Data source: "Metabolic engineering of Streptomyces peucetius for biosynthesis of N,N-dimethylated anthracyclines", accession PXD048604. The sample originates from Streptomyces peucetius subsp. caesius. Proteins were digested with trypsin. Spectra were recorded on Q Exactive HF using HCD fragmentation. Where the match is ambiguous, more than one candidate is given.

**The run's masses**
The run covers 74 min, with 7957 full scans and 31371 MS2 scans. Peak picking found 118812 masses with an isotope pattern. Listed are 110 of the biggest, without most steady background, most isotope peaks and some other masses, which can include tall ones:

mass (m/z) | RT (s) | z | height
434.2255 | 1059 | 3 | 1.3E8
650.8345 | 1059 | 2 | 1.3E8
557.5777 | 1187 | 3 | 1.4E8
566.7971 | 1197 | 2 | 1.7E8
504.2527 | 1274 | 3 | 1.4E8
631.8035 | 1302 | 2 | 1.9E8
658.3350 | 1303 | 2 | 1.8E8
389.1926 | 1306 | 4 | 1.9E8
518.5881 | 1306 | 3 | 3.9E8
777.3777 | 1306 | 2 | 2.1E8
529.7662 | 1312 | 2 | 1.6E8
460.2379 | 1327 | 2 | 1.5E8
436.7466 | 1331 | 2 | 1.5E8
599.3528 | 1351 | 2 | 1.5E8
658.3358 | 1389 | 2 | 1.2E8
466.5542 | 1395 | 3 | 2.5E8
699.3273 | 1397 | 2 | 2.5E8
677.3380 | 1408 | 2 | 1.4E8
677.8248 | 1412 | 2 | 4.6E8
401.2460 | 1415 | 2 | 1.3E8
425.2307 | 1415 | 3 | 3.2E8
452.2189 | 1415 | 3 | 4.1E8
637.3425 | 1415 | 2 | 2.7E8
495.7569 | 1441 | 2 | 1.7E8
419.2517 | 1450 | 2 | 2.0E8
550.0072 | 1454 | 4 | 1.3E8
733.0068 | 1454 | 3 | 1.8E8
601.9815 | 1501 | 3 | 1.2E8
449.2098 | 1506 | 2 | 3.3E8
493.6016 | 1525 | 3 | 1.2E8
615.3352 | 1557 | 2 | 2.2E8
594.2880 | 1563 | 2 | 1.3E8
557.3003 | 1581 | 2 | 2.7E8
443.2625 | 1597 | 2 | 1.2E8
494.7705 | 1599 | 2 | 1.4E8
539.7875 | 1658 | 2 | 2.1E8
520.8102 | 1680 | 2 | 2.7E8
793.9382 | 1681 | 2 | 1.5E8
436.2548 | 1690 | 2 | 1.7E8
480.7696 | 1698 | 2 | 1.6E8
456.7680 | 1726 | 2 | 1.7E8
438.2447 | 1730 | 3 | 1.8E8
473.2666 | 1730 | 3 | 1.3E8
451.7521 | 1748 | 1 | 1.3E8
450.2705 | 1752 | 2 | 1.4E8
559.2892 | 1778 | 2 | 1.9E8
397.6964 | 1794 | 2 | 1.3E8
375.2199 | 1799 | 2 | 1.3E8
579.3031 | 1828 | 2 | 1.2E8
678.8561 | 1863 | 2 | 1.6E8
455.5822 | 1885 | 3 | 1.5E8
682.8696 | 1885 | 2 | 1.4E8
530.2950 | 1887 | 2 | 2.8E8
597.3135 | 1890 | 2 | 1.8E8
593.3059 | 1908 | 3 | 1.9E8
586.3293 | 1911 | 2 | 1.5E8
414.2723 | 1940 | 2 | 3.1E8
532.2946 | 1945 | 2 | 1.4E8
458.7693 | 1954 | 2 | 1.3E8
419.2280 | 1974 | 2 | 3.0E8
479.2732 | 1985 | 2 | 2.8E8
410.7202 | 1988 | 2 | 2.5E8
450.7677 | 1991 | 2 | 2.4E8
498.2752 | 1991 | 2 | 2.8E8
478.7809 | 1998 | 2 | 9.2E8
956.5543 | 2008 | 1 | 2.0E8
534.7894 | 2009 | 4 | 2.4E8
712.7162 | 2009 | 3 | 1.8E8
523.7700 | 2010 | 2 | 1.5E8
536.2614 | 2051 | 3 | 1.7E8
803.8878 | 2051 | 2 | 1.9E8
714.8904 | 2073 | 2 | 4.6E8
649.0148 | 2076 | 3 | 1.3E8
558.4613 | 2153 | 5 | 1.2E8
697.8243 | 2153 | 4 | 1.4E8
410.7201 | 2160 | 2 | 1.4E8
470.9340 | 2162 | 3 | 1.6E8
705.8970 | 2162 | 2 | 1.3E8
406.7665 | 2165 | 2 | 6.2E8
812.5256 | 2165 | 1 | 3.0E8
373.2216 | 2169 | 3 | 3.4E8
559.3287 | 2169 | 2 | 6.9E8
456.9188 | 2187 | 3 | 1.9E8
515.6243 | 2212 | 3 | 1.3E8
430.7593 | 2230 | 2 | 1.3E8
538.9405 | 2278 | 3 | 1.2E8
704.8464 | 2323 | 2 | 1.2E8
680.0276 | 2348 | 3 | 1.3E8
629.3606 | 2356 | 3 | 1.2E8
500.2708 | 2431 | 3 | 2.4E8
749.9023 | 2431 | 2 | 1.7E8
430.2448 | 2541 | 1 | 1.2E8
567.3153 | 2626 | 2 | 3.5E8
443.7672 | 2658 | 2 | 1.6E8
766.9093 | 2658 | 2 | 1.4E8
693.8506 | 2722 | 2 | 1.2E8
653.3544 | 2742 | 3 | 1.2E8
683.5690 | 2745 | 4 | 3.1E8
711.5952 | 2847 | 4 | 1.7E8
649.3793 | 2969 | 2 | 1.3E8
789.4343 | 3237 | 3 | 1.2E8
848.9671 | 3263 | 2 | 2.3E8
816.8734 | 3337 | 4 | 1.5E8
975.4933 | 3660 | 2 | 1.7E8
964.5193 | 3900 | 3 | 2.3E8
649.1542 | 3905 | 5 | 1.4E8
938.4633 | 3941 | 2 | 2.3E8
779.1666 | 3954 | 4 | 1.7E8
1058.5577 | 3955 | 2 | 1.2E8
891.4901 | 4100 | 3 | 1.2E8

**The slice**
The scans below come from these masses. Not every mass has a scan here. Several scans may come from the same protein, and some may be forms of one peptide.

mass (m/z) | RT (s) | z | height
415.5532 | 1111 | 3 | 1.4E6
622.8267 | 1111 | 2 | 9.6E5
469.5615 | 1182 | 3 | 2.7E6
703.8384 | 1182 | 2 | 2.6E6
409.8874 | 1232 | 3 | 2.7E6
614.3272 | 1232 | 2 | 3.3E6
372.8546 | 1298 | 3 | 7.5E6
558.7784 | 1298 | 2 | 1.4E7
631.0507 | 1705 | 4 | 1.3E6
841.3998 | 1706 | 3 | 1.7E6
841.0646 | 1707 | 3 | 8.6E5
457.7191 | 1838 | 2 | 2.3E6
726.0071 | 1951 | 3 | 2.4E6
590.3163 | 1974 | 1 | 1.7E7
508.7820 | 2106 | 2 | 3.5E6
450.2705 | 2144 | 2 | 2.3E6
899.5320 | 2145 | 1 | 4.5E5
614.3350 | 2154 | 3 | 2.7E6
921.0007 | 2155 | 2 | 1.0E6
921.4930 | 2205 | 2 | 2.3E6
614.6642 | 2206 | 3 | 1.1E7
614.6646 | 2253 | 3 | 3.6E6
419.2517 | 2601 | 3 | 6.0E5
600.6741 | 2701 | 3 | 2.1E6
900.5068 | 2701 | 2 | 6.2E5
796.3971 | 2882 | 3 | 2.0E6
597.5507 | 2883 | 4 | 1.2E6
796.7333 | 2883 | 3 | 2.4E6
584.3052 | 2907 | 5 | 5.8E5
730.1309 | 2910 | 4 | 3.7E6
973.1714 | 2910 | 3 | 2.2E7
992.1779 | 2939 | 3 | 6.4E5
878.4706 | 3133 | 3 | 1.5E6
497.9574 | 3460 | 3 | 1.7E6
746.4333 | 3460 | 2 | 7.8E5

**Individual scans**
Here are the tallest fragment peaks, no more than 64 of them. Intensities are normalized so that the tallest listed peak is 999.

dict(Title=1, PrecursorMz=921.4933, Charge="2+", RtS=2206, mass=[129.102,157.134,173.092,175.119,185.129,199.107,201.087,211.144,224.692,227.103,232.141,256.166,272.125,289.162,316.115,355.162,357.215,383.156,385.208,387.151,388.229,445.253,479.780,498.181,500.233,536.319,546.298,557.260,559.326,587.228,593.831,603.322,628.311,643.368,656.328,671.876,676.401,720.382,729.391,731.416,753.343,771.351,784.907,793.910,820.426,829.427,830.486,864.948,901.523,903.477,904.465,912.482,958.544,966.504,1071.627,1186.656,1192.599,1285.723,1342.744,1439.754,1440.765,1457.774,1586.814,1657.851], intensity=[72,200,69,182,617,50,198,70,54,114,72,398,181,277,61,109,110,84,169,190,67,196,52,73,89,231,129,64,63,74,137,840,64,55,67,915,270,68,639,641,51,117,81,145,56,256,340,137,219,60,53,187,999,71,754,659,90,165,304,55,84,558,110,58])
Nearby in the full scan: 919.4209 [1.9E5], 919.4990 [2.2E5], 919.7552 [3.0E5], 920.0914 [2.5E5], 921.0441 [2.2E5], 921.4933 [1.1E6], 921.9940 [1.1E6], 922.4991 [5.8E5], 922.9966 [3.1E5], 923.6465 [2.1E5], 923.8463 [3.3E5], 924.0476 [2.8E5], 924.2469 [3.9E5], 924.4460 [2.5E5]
Likeliest peptide: LAAEN[Deamidated]GVDLGAVKGTGVGGR [firm]
Peak assignments: a2 = 157.134 | AE-CO internal = 173.092 | y1 = 175.119 | b2 = 185.129 | AE internal = 201.087 | y2 = 232.141 | b3 = 256.166 | AAE internal = 272.125 | y3 = 289.162 | AEN[Deamidated] internal = 316.115 | a4 = 357.215 | b4 = 385.208 | AAEN[Deamidated] internal = 387.151 | y4 = 388.229 | y5 = 445.253 | y11^2 = 479.780 | b5 = 500.233 | y12^2 = 536.319 | y6 = 546.298 | b6 = 557.260 | y13^2 = 593.831 | y7 = 603.322 | y14^2 = 643.368 | b7 = 656.328 | y15^2 = 671.876 | y16-H2O^2 = 720.382 | y16^2 = 729.391 | y8 = 731.416 | b8-H2O = 753.343 | b8 = 771.351 | y17-H2O^2 = 784.907 | y17^2 = 793.910 | y18-H2O^2 = 820.426 | y18^2 = 829.427 | y9 = 830.486 | y19^2 = 864.948 | y10 = 901.523 | p-H2O^2 = 912.482 | y11 = 958.544 | y12 = 1071.627 | y13 = 1186.656 | y14 = 1285.723 | y15 = 1342.744 | y16-H2O = 1439.754 | y16-H2O iso1 = 1440.765 | y16 = 1457.774 | y17 = 1586.814 | y18 = 1657.851

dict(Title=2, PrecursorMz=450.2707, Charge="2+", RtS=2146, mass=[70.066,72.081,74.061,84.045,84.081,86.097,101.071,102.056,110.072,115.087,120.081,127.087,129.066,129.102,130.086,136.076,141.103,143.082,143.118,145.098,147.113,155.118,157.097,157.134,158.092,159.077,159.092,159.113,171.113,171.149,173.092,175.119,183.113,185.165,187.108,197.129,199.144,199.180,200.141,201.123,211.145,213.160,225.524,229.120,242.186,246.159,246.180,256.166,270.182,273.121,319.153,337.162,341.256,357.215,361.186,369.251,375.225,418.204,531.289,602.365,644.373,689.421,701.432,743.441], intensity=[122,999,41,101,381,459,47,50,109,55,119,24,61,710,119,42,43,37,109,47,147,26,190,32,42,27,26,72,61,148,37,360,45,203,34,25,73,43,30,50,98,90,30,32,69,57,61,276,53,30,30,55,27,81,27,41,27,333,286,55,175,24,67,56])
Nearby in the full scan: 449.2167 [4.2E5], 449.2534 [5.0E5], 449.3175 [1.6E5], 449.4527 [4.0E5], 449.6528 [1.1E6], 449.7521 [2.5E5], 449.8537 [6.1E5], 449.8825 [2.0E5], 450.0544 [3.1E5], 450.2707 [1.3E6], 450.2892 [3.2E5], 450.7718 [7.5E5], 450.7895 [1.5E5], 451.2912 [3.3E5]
Likeliest peptide: GVVLIGADR [firm]
From: UDP-N-acetylmuramoylalanine--D-glutamate ligase (murD, A0ABY6I700)
Peak assignments: imm. V = 72.081 | imm. L/I = 86.097 | GA-CO internal = 101.071 | GA internal = 129.066 | a2 = 129.102 | IG-CO internal = 143.118 | b2 = 157.097 | y1-NH3 = 158.092 | IG internal = 171.113 | VV-CO internal = 171.149 | y1 = 175.119 | VL-CO internal = 185.165 | VV internal = 199.144 | VL internal = 213.160 | b3 = 256.166 | y2-NH3 = 273.121 | a4 = 341.256 | y3 = 361.186 | b4 = 369.251 | y4 = 418.204 | y5 = 531.289 | y6 = 644.373 | y7 = 743.441

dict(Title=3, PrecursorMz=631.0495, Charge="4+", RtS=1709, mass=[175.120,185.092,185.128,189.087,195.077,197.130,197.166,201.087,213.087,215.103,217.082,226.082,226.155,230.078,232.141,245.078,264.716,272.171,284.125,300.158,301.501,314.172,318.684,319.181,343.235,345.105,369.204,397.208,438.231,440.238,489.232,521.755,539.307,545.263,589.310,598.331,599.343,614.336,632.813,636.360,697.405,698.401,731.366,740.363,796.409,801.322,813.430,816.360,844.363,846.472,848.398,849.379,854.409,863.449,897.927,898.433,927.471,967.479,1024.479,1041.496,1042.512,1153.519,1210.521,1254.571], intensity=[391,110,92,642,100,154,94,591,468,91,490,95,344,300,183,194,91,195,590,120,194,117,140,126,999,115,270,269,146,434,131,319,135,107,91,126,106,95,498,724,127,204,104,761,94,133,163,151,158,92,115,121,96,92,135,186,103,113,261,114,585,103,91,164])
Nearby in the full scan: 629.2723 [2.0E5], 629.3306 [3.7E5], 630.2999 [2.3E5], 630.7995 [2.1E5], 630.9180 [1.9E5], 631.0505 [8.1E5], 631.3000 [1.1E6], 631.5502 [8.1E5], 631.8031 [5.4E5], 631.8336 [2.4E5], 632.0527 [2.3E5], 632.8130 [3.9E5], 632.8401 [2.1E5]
Likeliest peptide: SENPDAIVTDPKTEGGGGC[Carbamidomethyl]PVAHGR [firm]
Peak assignments: y1 = 175.120 | a2 = 189.087 | b2 = 217.082 | y2 = 232.141 | PDA internal = 284.125 | DAI internal = 300.158 | y6^2 = 318.684 | y3 = 369.204 | PDAI internal = 397.208 | y4 = 440.238 | y5 = 539.307 | y6 = 636.360 | y15^2 = 740.363 | y17^2 = 848.398 | y18^2 = 897.927 | y18^2 iso1 = 898.433 | y11 = 1024.479 | y12 = 1153.519 | y13 = 1254.571

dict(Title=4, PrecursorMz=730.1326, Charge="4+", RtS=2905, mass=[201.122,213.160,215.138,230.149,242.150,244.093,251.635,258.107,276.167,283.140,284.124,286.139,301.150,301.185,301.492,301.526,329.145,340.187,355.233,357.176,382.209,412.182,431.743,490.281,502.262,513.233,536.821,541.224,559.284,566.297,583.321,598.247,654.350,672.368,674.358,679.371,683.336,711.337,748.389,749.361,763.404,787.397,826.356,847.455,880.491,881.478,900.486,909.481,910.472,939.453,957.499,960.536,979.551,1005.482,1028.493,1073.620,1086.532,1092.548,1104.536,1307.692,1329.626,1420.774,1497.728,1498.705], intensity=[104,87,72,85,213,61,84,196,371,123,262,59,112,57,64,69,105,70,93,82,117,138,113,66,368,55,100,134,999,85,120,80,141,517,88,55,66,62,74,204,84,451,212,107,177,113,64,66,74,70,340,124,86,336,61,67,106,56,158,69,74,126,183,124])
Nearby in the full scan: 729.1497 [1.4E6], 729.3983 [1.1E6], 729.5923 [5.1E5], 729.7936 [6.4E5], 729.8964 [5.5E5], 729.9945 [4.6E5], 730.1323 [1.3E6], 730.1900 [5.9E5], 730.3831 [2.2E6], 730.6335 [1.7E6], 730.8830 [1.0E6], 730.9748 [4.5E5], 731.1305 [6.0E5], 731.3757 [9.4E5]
Likeliest peptide: TKAPANPTVVAADAIPADQEGLDIGPETR [firm]
Peak assignments: TV internal = 201.122 | b2 = 230.149 | VAA internal = 242.150 | DQ internal = 244.093 | y4^2 = 251.635 | QE internal = 258.107 | y2 = 276.167 | PAN internal = 283.140 | PAD internal = 284.124 | GLD internal = 286.139 | b3 = 301.185 | AADA internal = 329.145 | VAAD internal = 357.176 | b8-H2O^2 = 382.209 | PADQ internal = 412.182 | b9-H2O^2 = 431.743 | b10^2 = 490.281 | y4 = 502.262 | PADQE internal = 541.224 | y5 = 559.284 | b6-NH3 = 566.297 | b6 = 583.321 | PADQEG internal = 598.247 | b14^2 = 654.350 | y6 = 672.368 | y14^2 = 749.361 | b8-H2O = 763.404 | y7 = 787.397 | b9 = 880.491 | y8 = 900.486 | y9 = 957.499 | b10 = 979.551 | y10 = 1086.532 | b14 = 1307.692 | y12 = 1329.626 | b15 = 1420.774 | y14 = 1497.728

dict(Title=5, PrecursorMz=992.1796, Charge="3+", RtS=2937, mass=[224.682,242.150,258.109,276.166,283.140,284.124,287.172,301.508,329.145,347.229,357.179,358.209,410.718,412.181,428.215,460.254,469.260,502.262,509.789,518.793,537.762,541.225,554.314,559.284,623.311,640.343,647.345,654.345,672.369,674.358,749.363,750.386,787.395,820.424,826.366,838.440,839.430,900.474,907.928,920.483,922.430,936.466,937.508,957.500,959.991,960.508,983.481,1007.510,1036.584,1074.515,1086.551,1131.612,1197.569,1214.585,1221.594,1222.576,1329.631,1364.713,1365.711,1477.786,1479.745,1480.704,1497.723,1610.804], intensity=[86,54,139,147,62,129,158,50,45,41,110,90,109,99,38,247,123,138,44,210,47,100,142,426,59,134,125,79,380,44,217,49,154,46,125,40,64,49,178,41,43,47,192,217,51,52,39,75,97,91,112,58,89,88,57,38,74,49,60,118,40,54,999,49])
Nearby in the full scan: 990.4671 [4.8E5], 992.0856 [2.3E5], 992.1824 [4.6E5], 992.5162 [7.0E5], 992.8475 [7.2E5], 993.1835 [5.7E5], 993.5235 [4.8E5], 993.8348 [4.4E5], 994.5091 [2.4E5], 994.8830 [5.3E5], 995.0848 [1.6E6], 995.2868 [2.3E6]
Compared with scan 4, the neutral mass is about 57.02 Da heavier. Recurring here: that scan's y6, y7, y8, y9, y10, y12, y14 and y14^2. Moved by the same mass: that scan's b2 to 287.172, b3 to 358.209, b6 to 640.343, b9 to 937.508, b10 to 1036.584.
Likeliest peptide: [Carbamidomethyl]-TKAPANPTVVAADAIPADQEGLDIGPETR [tentative]; or TK[Carbamidomethyl]APANPTVVAADAIPADQEGLDIGPETR [speculative]
The peaks do not settle the modification site.
Peak assignments, taking the likeliest candidate: VAA internal = 242.150 | QE internal = 258.109 | y2 = 276.166 | PAN internal = 283.140 | PAD internal = 284.124 | b2 = 287.172 | AADA internal = 329.145 | VAAD internal = 357.179 | b3 = 358.209 | b8-H2O^2 = 410.718 | PADQ internal = 412.181 | QEGL internal = 428.215 | b9-H2O^2 = 460.254 | b9^2 = 469.260 | y4 = 502.262 | b10-H2O^2 = 509.789 | b10^2 = 518.793 | PADQE internal = 541.225 | b11^2 = 554.314 | y5 = 559.284 | b6-NH3 = 623.311 | b6 = 640.343 | b13^2 = 647.345 | y6 = 672.369 | y14^2 = 749.363 | y7 = 787.395 | b8-H2O = 820.424 | b8 = 838.440 | y8 = 900.474 | b9-NH3 = 920.483 | b9 = 937.508 | y9 = 957.500 | b10 = 1036.584 | y10 = 1086.551 | y11-NH3 = 1197.569 | y12 = 1329.631 | b14 = 1364.713 | b14 iso1 = 1365.711 | y14-NH3 = 1480.704 | y14 = 1497.723 | y15 = 1610.804

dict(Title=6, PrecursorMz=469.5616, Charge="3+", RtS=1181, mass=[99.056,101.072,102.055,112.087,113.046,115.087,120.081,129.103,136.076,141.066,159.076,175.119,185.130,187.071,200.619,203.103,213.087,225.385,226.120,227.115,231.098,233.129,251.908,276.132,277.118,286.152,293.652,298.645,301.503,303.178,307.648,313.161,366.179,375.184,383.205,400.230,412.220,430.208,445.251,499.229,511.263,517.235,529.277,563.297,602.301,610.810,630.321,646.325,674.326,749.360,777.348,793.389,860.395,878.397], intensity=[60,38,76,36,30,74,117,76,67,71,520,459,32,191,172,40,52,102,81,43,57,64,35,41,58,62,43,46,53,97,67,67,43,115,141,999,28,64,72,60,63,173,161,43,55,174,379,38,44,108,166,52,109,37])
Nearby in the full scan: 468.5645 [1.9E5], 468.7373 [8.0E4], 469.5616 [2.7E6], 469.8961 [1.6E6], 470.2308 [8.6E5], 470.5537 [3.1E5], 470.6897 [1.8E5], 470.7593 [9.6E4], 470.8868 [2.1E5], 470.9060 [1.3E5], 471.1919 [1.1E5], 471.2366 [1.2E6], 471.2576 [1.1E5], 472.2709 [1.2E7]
Likeliest peptide: DASRSPYTEPQR [firm]
Peak assignments: imm. Q = 101.072 | imm. E = 102.055 | imm. R-NH3 = 112.087 | imm. Y = 136.076 | a2 = 159.076 | y1 = 175.119 | b2 = 187.071 | y3^2 = 200.619 | TE-CO internal = 203.103 | TE-H2O internal = 213.087 | PQ internal = 226.120 | TE internal = 231.098 | y2-NH3 = 286.152 | b6-H2O^2 = 298.645 | y2 = 303.178 | b6^2 = 307.648 | y3-NH3 = 383.205 | y3 = 400.230 | b4 = 430.208 | b5-H2O = 499.229 | y4-H2O = 511.263 | b5 = 517.235 | y4 = 529.277 | y10-NH3^2 = 602.301 | y10^2 = 610.810 | y5 = 630.321 | y11^2 = 646.325 | a7 = 749.360 | b7 = 777.348 | y6 = 793.389 | b8-H2O = 860.395 | b8 = 878.397

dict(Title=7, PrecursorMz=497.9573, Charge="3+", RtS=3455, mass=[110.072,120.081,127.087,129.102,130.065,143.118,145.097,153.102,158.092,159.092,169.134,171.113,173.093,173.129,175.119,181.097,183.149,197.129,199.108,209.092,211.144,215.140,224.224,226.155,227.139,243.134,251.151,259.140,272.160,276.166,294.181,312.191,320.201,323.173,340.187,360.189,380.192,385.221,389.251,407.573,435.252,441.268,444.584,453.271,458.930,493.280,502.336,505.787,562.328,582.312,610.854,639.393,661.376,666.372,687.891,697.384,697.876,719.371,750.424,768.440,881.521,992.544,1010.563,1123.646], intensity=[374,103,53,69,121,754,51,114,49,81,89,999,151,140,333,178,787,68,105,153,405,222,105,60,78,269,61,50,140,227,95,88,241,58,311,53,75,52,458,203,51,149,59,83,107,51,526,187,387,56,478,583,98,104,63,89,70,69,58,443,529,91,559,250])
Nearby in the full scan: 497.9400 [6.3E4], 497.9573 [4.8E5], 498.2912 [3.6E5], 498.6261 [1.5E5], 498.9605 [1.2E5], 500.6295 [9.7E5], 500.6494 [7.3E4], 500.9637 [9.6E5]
Likeliest peptide: VATPLELEHLLTR [firm]
From: Lrp/AsnC family transcriptional regulator (OGH68_05835, A0ABY6I221)
Peak assignments: imm. H = 110.072 | a2 = 143.118 | AT-CO internal = 145.097 | b2-H2O = 153.102 | y1-NH3 = 158.092 | b2 = 171.113 | AT internal = 173.093 | y1 = 175.119 | TP-H2O internal = 181.097 | PL-CO internal = 183.149 | LT-H2O internal = 197.129 | TP internal = 199.108 | PL internal = 211.144 | LT internal = 215.140 | LE internal = 243.134 | HL internal = 251.151 | y2-NH3 = 259.140 | b3 = 272.160 | y2 = 276.166 | TPL-H2O internal = 294.181 | TPL internal = 312.191 | y5^2 = 320.201 | PLE internal = 340.187 | LEH internal = 380.192 | y3 = 389.251 | y10^3 = 407.573 | y7^2 = 441.268 | PLEL internal = 453.271 | LEHL internal = 493.280 | y4 = 502.336 | y8^2 = 505.787 | y9^2 = 562.328 | PLELE internal = 582.312 | y10^2 = 610.854 | y5 = 639.393 | y11^2 = 661.376 | y12-H2O^2 = 687.891 | PLELEH internal = 719.371 | y6-H2O = 750.424 | y6 = 768.440 | y7 = 881.521 | y8-H2O = 992.544 | y8 = 1010.563 | y9 = 1123.646

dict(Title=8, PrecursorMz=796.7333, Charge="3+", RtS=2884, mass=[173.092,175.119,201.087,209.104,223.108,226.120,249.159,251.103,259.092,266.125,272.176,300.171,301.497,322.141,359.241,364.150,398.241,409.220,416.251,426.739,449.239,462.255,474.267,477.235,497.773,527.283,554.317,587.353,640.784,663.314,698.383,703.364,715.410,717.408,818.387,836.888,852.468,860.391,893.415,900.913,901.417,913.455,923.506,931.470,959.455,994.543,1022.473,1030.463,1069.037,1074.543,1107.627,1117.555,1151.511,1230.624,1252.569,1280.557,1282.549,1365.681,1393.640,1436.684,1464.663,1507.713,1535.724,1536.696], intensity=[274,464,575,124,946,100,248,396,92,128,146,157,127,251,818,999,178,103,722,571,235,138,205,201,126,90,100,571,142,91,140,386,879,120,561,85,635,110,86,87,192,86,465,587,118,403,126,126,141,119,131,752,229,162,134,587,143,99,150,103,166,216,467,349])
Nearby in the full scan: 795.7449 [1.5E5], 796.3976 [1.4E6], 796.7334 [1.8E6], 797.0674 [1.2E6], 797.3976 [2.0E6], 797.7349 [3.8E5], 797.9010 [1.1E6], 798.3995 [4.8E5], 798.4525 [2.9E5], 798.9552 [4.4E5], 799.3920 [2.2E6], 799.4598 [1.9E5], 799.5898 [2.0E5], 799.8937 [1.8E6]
Likeliest peptide: SYAAGRWTEEELAAHQLDALR picked at isotope +1 [firm]
Peak assignments: y1 = 175.119 | AH internal = 209.104 | a2 = 223.108 | b2 = 251.103 | EE internal = 259.092 | HQ internal = 266.125 | b3 = 322.141 | y3 = 359.241 | y7^2 = 426.739 | y8^2 = 462.255 | y4 = 474.267 | y9^2 = 497.773 | y10^2 = 554.317 | y5 = 587.353 | b11^2 = 640.784 | y6-NH3 = 698.383 | y6 = 715.410 | b15^2 = 836.888 | y7 = 852.468 | b16^2 = 900.913 | b16^2 iso1 = 901.417 | y8 = 923.506 | y9 = 994.543 | b9 = 1022.473 | y19^2 = 1069.037 | y10 = 1107.627 | b10 = 1151.511 | b11 = 1280.557 | b12 = 1393.640 | a13 = 1436.684 | b13 = 1464.663 | a14 = 1507.713 | b14 = 1535.724

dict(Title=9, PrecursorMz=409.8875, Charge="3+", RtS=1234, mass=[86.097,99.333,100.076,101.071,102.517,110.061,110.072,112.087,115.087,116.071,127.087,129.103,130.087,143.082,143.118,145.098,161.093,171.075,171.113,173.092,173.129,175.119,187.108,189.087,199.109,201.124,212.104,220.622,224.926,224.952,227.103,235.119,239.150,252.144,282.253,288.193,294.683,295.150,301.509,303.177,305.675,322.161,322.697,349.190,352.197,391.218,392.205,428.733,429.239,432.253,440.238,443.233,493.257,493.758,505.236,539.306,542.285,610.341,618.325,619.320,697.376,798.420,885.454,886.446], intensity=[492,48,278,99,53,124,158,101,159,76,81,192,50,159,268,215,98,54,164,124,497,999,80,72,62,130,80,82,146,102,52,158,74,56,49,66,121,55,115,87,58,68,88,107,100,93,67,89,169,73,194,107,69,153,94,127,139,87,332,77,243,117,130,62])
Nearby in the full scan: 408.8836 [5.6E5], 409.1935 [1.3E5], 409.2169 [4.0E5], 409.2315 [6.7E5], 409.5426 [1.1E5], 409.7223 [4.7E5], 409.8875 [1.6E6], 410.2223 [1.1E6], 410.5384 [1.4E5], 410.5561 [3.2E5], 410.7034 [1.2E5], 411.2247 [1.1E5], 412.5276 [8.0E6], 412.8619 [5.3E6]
Likeliest peptide: ATGLSTSAVHQR [firm]
From: Lrp/AsnC family transcriptional regulator (OGH68_05835, A0ABY6I221)
Peak assignments: imm. L/I = 86.097 | imm. Q = 101.071 | imm. H = 110.072 | imm. R-NH3 = 112.087 | a2 = 145.098 | b2 = 173.092 | y1 = 175.119 | b3-H2O = 212.104 | y3^2 = 220.622 | y2 = 303.177 | y5^2 = 305.675 | y6^2 = 349.190 | y3 = 440.238 | y8^2 = 443.233 | y4 = 539.306 | y5 = 610.341 | y6 = 697.376 | y7 = 798.420 | y8 = 885.454

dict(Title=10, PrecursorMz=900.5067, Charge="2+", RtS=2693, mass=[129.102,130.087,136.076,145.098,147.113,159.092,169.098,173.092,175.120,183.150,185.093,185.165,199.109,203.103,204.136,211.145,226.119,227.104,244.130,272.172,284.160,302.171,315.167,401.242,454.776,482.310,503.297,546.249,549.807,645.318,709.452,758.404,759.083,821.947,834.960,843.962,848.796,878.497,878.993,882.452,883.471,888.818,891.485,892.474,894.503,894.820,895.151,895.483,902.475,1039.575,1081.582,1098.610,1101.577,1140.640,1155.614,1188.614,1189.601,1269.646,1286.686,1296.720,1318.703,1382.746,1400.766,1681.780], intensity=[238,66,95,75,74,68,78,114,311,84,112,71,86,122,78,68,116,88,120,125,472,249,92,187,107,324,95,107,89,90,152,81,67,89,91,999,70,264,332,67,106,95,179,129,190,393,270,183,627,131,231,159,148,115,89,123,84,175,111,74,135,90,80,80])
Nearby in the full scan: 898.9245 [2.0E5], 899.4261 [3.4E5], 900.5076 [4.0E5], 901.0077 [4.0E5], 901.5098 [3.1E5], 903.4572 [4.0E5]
Likeliest peptide: TTVVLSTPYEARPPRI [firm]
From: Lrp/AsnC family transcriptional regulator (OGH68_05835, A0ABY6I221)
Peak assignments: imm. Y = 136.076 | b2-H2O = 185.093 | b2 = 203.103 | b3-H2O = 284.160 | b3 = 302.171 | b4 = 401.242 | y4 = 482.310 | y9^2 = 549.807 | y6 = 709.452 | b15^2 = 834.960 | y9-NH3 = 1081.582 | y9 = 1098.610 | y11-NH3 = 1269.646 | y11 = 1286.686 | b12 = 1318.703 | y12-NH3 = 1382.746

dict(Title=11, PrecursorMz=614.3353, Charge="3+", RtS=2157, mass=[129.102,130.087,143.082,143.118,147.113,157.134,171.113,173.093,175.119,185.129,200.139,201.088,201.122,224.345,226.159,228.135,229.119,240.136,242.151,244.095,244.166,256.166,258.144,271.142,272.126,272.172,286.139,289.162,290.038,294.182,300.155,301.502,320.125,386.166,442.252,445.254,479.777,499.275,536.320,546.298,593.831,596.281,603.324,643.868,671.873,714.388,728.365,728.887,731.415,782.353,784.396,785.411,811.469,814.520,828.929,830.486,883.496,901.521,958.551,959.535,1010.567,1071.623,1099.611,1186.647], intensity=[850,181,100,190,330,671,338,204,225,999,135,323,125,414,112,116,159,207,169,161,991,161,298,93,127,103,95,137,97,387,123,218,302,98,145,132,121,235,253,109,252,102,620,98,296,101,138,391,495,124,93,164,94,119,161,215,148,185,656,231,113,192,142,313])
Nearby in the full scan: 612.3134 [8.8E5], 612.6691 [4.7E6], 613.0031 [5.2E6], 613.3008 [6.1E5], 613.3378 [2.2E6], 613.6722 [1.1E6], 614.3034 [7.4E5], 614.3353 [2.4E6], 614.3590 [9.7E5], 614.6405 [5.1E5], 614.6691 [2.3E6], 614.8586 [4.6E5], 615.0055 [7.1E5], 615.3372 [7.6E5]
Against scan 1, this peptide measures about 0.99 Da lighter. The peaks in common include that scan's y10, y11, y11^2, y12, y12^2, y13, y13^2 and y15^2. Moved by the same mass, divided by the ion's charge: scan 1's y16^2 to 728.887, y18^2 to 828.929.
Likeliest peptide: LAAENGVDLGAVKGTGVGGR [firm]
Peak assignments: AA internal = 143.082 | LG-CO internal = 143.118 | a2 = 157.134 | LG internal = 171.113 | AE-CO internal = 173.093 | y1 = 175.119 | b2 = 185.129 | AE internal = 201.088 | DL-CO internal = 201.122 | GAV internal = 228.135 | DL internal = 229.119 | TGV-H2O internal = 240.136 | LGA internal = 242.151 | EN internal = 244.095 | b3 = 256.166 | TGV internal = 258.144 | NGV internal = 271.142 | AAE internal = 272.126 | DLG internal = 286.139 | y3 = 289.162 | AAEN internal = 386.166 | y10-H2O^2 = 442.252 | y5 = 445.254 | y11^2 = 479.777 | y12^2 = 536.320 | y6 = 546.298 | y13^2 = 593.831 | y7 = 603.324 | y15^2 = 671.873 | y8-NH3 = 714.388 | y16^2 = 728.887 | y8 = 731.415 | y18^2 = 828.929 | y9 = 830.486 | y10-H2O = 883.496 | y10 = 901.521 | y11 = 958.551 | y12 = 1071.623 | y13 = 1186.647

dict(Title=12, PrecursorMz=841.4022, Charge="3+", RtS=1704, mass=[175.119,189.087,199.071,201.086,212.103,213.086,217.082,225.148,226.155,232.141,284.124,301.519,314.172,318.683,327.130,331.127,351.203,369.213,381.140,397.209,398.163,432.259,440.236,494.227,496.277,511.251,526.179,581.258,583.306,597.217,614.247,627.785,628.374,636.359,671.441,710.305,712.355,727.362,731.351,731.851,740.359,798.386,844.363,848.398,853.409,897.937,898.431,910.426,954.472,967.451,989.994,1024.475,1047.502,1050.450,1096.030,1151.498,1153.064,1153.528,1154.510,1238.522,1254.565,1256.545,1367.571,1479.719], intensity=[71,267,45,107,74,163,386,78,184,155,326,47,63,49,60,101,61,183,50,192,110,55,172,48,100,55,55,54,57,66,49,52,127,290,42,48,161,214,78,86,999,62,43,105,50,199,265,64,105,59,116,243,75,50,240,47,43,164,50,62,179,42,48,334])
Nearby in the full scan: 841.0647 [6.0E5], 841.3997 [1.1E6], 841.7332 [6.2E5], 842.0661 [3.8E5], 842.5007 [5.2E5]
Likeliest peptide: SENPDAIVTDPKTEGGGGC[Carbamidomethyl]PVAHGR picked at isotope +1 [firm]
Peak assignments: y1 = 175.119 | a2 = 189.087 | b2-H2O = 199.071 | NP internal = 212.103 | PD internal = 213.086 | b2 = 217.082 | PK internal = 226.155 | y2 = 232.141 | PDA internal = 284.124 | y6^2 = 318.683 | NPD internal = 327.130 | b3 = 331.127 | PDAI internal = 397.209 | y4 = 440.236 | PDAIV internal = 496.277 | b5-NH3 = 526.179 | b6-NH3 = 597.217 | b6 = 614.247 | y13^2 = 627.785 | y6 = 636.359 | b7-NH3 = 710.305 | y15-H2O^2 = 731.351 | y15-NH3^2 = 731.851 | y15^2 = 740.359 | y17^2 = 848.398 | y8 = 853.409 | y18^2 = 897.937 | y9 = 910.426 | y19^2 = 954.472 | y10 = 967.451 | y20^2 = 989.994 | y11 = 1024.475 | y21^2 = 1047.502 | y22^2 = 1096.030 | y23^2 = 1153.064 | y12 = 1153.528 | y13 = 1254.565 | y15 = 1479.719

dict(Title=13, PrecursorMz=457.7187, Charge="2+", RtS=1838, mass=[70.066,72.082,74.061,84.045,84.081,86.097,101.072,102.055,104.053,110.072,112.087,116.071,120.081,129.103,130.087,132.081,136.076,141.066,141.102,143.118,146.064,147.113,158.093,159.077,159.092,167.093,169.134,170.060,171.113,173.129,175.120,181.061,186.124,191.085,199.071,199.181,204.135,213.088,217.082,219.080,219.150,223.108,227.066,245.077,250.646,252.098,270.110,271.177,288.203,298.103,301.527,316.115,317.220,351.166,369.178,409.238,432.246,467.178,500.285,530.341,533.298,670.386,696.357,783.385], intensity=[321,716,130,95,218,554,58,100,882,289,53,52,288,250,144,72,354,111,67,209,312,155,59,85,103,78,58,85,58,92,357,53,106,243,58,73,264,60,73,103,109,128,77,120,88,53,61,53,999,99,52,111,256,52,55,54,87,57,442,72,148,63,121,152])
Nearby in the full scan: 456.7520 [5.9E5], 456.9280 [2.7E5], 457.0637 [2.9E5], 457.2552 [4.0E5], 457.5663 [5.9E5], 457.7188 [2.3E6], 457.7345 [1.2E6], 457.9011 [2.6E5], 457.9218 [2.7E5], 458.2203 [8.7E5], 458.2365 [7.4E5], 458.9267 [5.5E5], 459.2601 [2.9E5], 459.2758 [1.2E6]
Likeliest peptide: MSYTDLGK [firm]
From: Lrp/AsnC family transcriptional regulator (OGH68_05835, A0ABY6I221)
Peak assignments: imm. T = 74.061 | imm. K-NH3 = 84.081 | imm. L/I = 86.097 | imm. M = 104.053 | y1-H2O = 129.103 | y1-NH3 = 130.087 | imm. Y = 136.076 | y1 = 147.113 | y2-H2O = 186.124 | a2 = 191.085 | y2 = 204.135 | b2 = 219.080 | y3 = 317.220 | y4 = 432.246 | SYTD internal = 467.178 | y5 = 533.298 | y6 = 696.357 | y7 = 783.385

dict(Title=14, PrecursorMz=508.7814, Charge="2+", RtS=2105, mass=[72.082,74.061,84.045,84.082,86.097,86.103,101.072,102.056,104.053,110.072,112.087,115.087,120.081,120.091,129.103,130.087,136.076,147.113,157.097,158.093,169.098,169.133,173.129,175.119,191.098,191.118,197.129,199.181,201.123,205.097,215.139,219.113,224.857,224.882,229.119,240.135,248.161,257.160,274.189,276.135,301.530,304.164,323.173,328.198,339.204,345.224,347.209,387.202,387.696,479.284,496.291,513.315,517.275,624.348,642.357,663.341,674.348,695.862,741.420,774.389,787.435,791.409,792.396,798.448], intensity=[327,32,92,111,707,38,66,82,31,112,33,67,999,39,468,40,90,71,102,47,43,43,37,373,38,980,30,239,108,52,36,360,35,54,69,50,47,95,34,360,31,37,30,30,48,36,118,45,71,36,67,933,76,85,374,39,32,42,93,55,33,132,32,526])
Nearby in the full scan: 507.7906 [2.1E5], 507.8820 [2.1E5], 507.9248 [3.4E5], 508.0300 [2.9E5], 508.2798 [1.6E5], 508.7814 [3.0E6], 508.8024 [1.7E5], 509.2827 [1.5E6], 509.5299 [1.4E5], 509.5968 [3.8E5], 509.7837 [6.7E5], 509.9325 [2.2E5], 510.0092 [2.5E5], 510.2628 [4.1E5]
Likeliest peptide: AFGVEPAAVR [firm]
From: UDP-N-acetylmuramoylalanine--D-glutamate ligase (murD, A0ABY6I700)
Peak assignments: imm. V = 72.082 | imm. E-H2O = 84.045 | imm. E = 102.056 | imm. R-NH3 = 112.087 | imm. F = 120.081 | GV-CO internal = 129.103 | GV internal = 157.097 | y1-NH3 = 158.093 | PA internal = 169.098 | y1 = 175.119 | a2 = 191.118 | VE-CO internal = 201.123 | FG internal = 205.097 | b2 = 219.113 | VE internal = 229.119 | PAA internal = 240.135 | y5^2 = 257.160 | y2 = 274.189 | b3 = 276.135 | FGV internal = 304.164 | y3-NH3 = 328.198 | PAAV internal = 339.204 | y3 = 345.224 | y5-NH3 = 496.291 | y5 = 513.315 | y6-H2O = 624.348 | y6 = 642.357 | y7 = 741.420 | y8 = 798.448

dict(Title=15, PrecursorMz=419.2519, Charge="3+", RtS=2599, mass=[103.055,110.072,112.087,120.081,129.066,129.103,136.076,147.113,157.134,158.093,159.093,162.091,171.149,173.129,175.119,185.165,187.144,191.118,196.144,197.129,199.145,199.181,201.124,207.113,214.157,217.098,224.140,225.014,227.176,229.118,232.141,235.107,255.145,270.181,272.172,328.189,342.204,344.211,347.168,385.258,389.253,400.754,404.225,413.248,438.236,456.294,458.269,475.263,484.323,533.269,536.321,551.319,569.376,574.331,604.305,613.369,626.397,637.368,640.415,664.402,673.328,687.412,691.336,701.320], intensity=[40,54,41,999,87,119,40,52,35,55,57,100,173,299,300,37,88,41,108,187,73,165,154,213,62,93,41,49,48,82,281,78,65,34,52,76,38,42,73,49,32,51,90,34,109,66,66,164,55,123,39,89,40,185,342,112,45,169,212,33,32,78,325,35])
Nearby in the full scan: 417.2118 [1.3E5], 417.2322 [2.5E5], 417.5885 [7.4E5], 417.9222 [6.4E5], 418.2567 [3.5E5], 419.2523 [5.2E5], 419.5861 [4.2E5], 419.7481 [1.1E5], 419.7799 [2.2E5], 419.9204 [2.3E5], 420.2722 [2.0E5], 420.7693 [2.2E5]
Likeliest peptide: QIVDLLVKDGR [firm]
From: Lrp/AsnC family transcriptional regulator (OGH68_05835, A0ABY6I221)
Peak assignments: imm. R-NH3 = 112.087 | y1-NH3 = 158.093 | y1 = 175.119 | a2 = 214.157 | b2-H2O = 224.140 | y2 = 232.141 | IVD internal = 328.189 | DLL internal = 342.204 | y6^2 = 344.211 | y3 = 347.168 | y7^2 = 400.754 | p-H2O^3 = 413.248 | b4-H2O = 438.236 | y8^2 = 458.269 | y4 = 475.263 | b5-H2O = 551.319 | y5 = 574.331 | b6-H2O = 664.402 | y6 = 687.412
Further peaks fit a co-eluting peptide: VVALALPR, 2+, precursor 419.78. Ions: b2 = 199.145 | b3 = 270.181 | y2 = 272.172 | y3 = 385.258 | y4 = 456.294 | y5 = 569.376 | y6 = 640.415

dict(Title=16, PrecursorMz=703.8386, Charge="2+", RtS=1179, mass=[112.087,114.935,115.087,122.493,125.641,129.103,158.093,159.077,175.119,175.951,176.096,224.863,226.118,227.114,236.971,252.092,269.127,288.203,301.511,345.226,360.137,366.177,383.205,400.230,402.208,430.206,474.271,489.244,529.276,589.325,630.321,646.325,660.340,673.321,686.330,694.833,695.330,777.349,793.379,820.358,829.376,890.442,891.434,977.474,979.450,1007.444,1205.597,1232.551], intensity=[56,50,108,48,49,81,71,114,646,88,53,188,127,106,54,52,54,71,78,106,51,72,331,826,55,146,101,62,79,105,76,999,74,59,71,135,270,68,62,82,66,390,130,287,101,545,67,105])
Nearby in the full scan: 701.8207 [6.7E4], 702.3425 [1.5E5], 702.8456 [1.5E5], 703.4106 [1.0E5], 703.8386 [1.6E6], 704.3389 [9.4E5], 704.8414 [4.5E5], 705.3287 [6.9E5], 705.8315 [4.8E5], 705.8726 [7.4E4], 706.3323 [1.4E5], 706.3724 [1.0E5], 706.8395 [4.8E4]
The same neutral mass as scan 6, in a different charge state and at about the same time. The peaks in common include scan 6's b4, b7, y1, y3, y4, y5, y6 and y11^2.
Likeliest peptide: DASRSPYTEPQR [firm]
Peak assignments: imm. R-NH3 = 112.087 | y1-NH3 = 158.093 | a2 = 159.077 | y1 = 175.119 | PQ internal = 226.118 | y3-NH3 = 383.205 | y3 = 400.230 | a4 = 402.208 | b4 = 430.206 | y8^2 = 489.244 | y4 = 529.276 | y5 = 630.321 | y11^2 = 646.325 | p-H2O^2 = 694.833 | p-NH3^2 = 695.330 | b7 = 777.349 | y6 = 793.379 | y7 = 890.442 | y8 = 977.474 | a9 = 979.450 | b9 = 1007.444 | b11 = 1232.551

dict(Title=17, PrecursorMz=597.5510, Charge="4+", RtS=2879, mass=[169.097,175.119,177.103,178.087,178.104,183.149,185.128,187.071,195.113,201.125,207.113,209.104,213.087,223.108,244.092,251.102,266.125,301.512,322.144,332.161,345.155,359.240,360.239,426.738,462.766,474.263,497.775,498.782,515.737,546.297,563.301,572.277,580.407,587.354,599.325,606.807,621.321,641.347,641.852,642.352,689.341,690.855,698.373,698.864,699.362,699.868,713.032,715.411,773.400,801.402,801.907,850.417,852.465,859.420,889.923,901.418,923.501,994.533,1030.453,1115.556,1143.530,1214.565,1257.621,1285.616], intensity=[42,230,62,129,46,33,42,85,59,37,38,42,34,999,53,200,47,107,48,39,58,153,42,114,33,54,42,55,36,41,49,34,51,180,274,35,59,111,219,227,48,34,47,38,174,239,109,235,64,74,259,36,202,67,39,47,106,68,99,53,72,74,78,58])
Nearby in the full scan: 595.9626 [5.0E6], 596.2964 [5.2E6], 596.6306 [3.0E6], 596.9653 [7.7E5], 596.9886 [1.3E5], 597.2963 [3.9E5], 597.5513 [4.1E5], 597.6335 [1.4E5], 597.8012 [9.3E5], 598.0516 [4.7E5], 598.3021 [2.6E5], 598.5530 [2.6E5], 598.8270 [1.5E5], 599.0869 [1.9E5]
Likeliest peptide: SYAAGRWTEEELAAHQLDALR [firm]
Peak assignments: y1 = 175.119 | LA internal = 185.128 | DA internal = 187.071 | AH internal = 209.104 | a2 = 223.108 | b2 = 251.102 | HQ internal = 266.125 | b3 = 322.144 | y3 = 359.240 | y7^2 = 426.738 | y4 = 474.263 | y9^2 = 497.775 | y5 = 587.354 | y18^3 = 689.341 | y6-NH3 = 698.373 | y19^3 = 713.032 | y6 = 715.411 | y7 = 852.465 | y8 = 923.501 | y9 = 994.533

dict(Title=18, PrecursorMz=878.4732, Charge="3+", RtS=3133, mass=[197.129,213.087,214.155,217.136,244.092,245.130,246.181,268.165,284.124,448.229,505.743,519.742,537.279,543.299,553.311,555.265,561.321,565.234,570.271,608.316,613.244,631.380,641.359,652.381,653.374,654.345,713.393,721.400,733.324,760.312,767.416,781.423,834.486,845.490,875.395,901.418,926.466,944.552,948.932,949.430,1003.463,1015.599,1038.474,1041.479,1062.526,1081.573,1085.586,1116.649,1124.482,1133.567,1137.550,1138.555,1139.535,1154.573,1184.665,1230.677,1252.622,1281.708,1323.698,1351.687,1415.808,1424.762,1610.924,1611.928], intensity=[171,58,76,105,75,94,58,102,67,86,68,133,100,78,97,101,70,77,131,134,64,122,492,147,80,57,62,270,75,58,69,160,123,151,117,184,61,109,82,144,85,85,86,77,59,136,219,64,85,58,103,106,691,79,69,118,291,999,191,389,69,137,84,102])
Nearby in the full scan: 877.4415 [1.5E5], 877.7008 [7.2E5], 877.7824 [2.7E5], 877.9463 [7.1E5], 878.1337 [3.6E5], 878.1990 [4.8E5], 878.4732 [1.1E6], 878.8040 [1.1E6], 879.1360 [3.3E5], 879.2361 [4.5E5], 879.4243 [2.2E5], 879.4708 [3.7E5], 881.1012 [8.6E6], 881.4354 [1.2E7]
Likeliest peptide: RPEAVVEGEGDLVPVGGHILAGTGFR picked at isotope +1 [good]
Peak assignments: VP internal = 197.129 | GEG internal = 244.092 | PVGGH internal = 448.229 | y5 = 537.279 | y11^2 = 543.299 | b5 = 553.311 | b11^2 = 570.271 | y6 = 608.316 | y13^2 = 641.359 | b6 = 652.381 | y7 = 721.400 | b7 = 781.423 | y8 = 834.486 | y22-NH3^2 = 1081.573 | y11 = 1085.586 | b11 = 1139.535 | y12 = 1184.665 | b12 = 1252.622 | y13 = 1281.708 | a13 = 1323.698 | b13 = 1351.687

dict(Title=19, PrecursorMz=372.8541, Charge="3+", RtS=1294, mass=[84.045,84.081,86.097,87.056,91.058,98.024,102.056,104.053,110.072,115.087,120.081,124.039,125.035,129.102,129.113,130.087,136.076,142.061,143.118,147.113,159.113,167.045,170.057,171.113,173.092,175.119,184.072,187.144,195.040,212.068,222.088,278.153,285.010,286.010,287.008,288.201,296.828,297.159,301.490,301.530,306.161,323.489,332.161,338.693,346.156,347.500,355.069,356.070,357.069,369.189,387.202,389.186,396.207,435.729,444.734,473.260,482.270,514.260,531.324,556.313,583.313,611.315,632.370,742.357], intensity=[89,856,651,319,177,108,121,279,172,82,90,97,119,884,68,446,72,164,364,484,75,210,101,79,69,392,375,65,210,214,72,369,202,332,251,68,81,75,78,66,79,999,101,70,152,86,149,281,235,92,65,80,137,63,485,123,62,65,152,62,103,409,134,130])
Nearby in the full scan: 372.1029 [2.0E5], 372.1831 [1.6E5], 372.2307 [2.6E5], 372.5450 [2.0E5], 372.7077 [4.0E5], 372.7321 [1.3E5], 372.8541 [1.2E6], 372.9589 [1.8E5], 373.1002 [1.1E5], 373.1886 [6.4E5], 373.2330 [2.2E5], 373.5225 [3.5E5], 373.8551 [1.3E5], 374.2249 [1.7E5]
Likeliest peptide: NNPDRLEMK [firm]
From: Large ribosomal subunit protein bL33 (rpmG, A0ABY6I9W2)
Peak assignments: imm. E-H2O = 84.045 | imm. K-NH3 = 84.081 | imm. L/I = 86.097 | a1 = 87.056 | imm. E = 102.056 | imm. M = 104.053 | y1-H2O = 129.102 | imm. R = 129.113 | y1-NH3 = 130.087 | y1 = 147.113 | b2-NH3 = 212.068 | y2 = 278.153 | y5^2 = 338.693 | PDR internal = 369.189 | y6-H2O^2 = 387.202 | y3-H2O = 389.186 | y6^2 = 396.207 | y7-H2O^2 = 435.729 | y7^2 = 444.734 | PDRL internal = 482.270 | DRLE internal = 514.260 | PDRLE internal = 611.315 | PDRLEM internal = 742.357

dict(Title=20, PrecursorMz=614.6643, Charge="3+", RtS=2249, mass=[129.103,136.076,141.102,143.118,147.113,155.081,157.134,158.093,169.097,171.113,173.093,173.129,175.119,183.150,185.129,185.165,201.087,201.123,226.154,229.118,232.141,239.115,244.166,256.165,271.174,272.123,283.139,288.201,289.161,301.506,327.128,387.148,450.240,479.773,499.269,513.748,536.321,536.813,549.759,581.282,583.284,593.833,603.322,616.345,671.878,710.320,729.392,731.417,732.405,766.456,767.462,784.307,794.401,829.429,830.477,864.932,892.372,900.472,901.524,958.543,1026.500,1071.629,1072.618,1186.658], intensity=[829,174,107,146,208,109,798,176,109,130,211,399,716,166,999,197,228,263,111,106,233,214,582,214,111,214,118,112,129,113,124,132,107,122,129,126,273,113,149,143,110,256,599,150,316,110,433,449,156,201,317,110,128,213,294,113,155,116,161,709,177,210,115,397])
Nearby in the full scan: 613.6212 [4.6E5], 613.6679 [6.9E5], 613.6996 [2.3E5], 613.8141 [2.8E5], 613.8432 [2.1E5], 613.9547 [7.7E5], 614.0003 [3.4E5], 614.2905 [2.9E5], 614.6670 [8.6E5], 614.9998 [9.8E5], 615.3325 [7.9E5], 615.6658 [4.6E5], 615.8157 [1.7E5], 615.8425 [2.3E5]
The same neutral mass as scan 1, in a different charge state. Shared peaks include scan 1's y11^2, y12, y12^2, y13, y13^2, y15^2, y16^2 and y18^2.
Likeliest peptide: LAAEN[Deamidated]GVDLGAVKGTGVGGR [firm]
Peak assignments: LG-CO internal = 143.118 | a2 = 157.134 | y1-NH3 = 158.093 | LG internal = 171.113 | AE-CO internal = 173.093 | y1 = 175.119 | b2 = 185.129 | AE internal = 201.087 | DL-CO internal = 201.123 | DL internal = 229.118 | y2 = 232.141 | b3 = 256.165 | AAE internal = 272.123 | y3 = 289.161 | y11^2 = 479.773 | y12^2 = 536.321 | y13^2 = 593.833 | y7 = 603.322 | y15^2 = 671.878 | y16^2 = 729.392 | y8 = 731.417 | y18^2 = 829.429 | y9 = 830.477 | y10 = 901.524 | y11 = 958.543 | y12 = 1071.629 | y13 = 1186.658

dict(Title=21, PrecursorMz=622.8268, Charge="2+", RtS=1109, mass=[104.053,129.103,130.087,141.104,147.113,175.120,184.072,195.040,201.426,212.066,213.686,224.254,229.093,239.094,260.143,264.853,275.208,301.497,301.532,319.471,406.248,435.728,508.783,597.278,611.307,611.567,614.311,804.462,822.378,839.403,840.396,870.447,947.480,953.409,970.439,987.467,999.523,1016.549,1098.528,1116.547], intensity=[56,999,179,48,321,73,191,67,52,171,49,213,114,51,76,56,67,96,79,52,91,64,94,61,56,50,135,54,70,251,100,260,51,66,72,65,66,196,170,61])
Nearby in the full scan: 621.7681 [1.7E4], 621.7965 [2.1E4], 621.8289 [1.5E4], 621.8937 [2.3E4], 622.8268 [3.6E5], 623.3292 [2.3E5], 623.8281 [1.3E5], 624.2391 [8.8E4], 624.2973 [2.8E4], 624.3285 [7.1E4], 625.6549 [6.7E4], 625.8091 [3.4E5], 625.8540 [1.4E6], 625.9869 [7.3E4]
Relative to scan 19, the neutral mass is about 128.10 Da heavier. Shared peaks include that scan's y1. Moved by the same mass, divided by the ion's charge: that scan's y2 to 406.248 (y3 here), y7^2 to 508.783 (y8^2 here).
Likeliest peptide: NNPDRLEMKK [firm]
From: Large ribosomal subunit protein bL33 (rpmG, A0ABY6I9W2)
Peak assignments: imm. M = 104.053 | y1-H2O = 129.103 | y1-NH3 = 130.087 | y1 = 147.113 | b2-NH3 = 212.066 | b2 = 229.093 | MK internal = 260.143 | y2 = 275.208 | y3 = 406.248 | y8^2 = 508.783 | b5 = 597.278 | p-NH3^2 = 614.311 | y6 = 804.462 | b7-NH3 = 822.378 | b7 = 839.403 | b8-NH3 = 953.409 | b8 = 970.439 | y8-NH3 = 999.523 | y8 = 1016.549 | b9 = 1098.528

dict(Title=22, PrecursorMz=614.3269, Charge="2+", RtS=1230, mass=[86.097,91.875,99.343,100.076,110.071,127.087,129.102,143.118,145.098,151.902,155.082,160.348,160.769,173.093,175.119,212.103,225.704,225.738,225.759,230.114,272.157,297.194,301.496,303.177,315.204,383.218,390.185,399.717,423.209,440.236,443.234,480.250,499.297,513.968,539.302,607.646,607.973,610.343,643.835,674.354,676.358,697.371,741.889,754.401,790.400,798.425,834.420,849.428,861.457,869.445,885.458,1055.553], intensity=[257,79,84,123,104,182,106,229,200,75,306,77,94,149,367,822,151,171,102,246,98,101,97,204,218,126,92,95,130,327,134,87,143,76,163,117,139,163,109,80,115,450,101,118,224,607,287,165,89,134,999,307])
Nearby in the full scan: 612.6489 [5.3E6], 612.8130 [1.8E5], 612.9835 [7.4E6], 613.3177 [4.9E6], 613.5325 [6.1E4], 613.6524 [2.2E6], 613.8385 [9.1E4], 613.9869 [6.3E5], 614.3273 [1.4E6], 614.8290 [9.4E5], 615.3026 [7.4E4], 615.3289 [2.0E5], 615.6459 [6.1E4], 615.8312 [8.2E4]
The same neutral mass as scan 9, in a different charge state and at about the same time. Recurring here: scan 9's y2, y3, y4, y5, y6, y7, y8 and y8^2.
Likeliest peptide: ATGLSTSAVHQR [firm]
From: Lrp/AsnC family transcriptional regulator (OGH68_05835, A0ABY6I221)
Peak assignments: imm. L/I = 86.097 | imm. H = 110.071 | a2 = 145.098 | b2-H2O = 155.082 | b2 = 173.093 | y1 = 175.119 | b3-H2O = 212.103 | b3 = 230.114 | y2 = 303.177 | y7^2 = 399.717 | y3-NH3 = 423.209 | y3 = 440.236 | y8^2 = 443.234 | y4 = 539.302 | y5 = 610.343 | y6 = 697.371 | y7 = 798.425 | y8 = 885.458 | y10 = 1055.553

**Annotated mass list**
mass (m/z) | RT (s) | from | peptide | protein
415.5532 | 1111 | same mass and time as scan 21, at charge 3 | NNPDRLEMKK | rpmG
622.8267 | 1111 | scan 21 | NNPDRLEMKK | rpmG
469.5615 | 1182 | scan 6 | DASRSPYTEPQR | -
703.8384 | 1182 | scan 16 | DASRSPYTEPQR | -
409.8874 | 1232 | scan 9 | ATGLSTSAVHQR | Lrp/AsnC family transcriptional regulator (A0ABY6I221)
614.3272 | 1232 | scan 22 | ATGLSTSAVHQR | Lrp/AsnC family transcriptional regulator (A0ABY6I221)
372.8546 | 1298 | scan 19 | NNPDRLEMK | rpmG
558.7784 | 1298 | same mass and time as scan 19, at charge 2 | NNPDRLEMK | rpmG
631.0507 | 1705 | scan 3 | SENPDAIVTDPKTEGGGGC[Carbamidomethyl]PVAHGR | -
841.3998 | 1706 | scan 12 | SENPDAIVTDPKTEGGGGC[Carbamidomethyl]PVAHGR picked at isotope +1 | -
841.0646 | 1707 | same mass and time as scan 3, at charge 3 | SENPDAIVTDPKTEGGGGC[Carbamidomethyl]PVAHGR | -
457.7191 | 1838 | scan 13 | MSYTDLGK | Lrp/AsnC family transcriptional regulator (A0ABY6I221)
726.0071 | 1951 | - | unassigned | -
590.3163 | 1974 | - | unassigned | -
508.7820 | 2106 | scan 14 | AFGVEPAAVR | murD
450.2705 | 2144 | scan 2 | GVVLIGADR | murD
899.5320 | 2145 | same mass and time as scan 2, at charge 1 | GVVLIGADR | murD
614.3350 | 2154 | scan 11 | LAAENGVDLGAVKGTGVGGR | -
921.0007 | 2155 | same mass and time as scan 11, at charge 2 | LAAENGVDLGAVKGTGVGGR | -
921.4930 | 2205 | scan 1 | LAAEN[Deamidated]GVDLGAVKGTGVGGR | -
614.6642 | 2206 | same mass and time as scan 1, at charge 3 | LAAEN[Deamidated]GVDLGAVKGTGVGGR | -
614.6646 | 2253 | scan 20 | LAAEN[Deamidated]GVDLGAVKGTGVGGR | -
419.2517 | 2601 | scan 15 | QIVDLLVKDGR | Lrp/AsnC family transcriptional regulator (A0ABY6I221)
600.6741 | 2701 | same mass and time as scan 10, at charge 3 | TTVVLSTPYEARPPRI | Lrp/AsnC family transcriptional regulator (A0ABY6I221)
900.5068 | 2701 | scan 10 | TTVVLSTPYEARPPRI | Lrp/AsnC family transcriptional regulator (A0ABY6I221)
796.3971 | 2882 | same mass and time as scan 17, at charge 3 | SYAAGRWTEEELAAHQLDALR | -
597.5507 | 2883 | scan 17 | SYAAGRWTEEELAAHQLDALR | -
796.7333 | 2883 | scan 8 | SYAAGRWTEEELAAHQLDALR picked at isotope +1 | -
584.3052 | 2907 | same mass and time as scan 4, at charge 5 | TKAPANPTVVAADAIPADQEGLDIGPETR | -
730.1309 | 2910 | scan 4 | TKAPANPTVVAADAIPADQEGLDIGPETR | -
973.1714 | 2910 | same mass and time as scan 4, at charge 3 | TKAPANPTVVAADAIPADQEGLDIGPETR | -
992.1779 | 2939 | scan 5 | [Carbamidomethyl]-TKAPANPTVVAADAIPADQEGLDIGPETR (uncertain) | -
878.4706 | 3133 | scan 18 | RPEAVVEGEGDLVPVGGHILAGTGFR picked at isotope +1 | -
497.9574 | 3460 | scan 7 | VATPLELEHLLTR | Lrp/AsnC family transcriptional regulator (A0ABY6I221)
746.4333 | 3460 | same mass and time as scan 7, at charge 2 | VATPLELEHLLTR | Lrp/AsnC family transcriptional regulator (A0ABY6I221)

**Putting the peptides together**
- Scans 2 and 14: 2 peptides of UDP-N-acetylmuramoylalanine--D-glutamate ligase (murD, A0ABY6I700). These scans cover residues 308-317 and 389-397 of its 475 residues.
- Scans 7, 9, 10, 13, 15 and 22: 5 peptides of Lrp/AsnC family transcriptional regulator (OGH68_05835, A0ABY6I221). These scans cover residues 7-37, 108-120 and 131-146 of its 146 residues.
- Scans 19 and 21: 2 peptides of Large ribosomal subunit protein bL33 (rpmG, A0ABY6I9W2). These scans cover residues 30-39 of its 54 residues.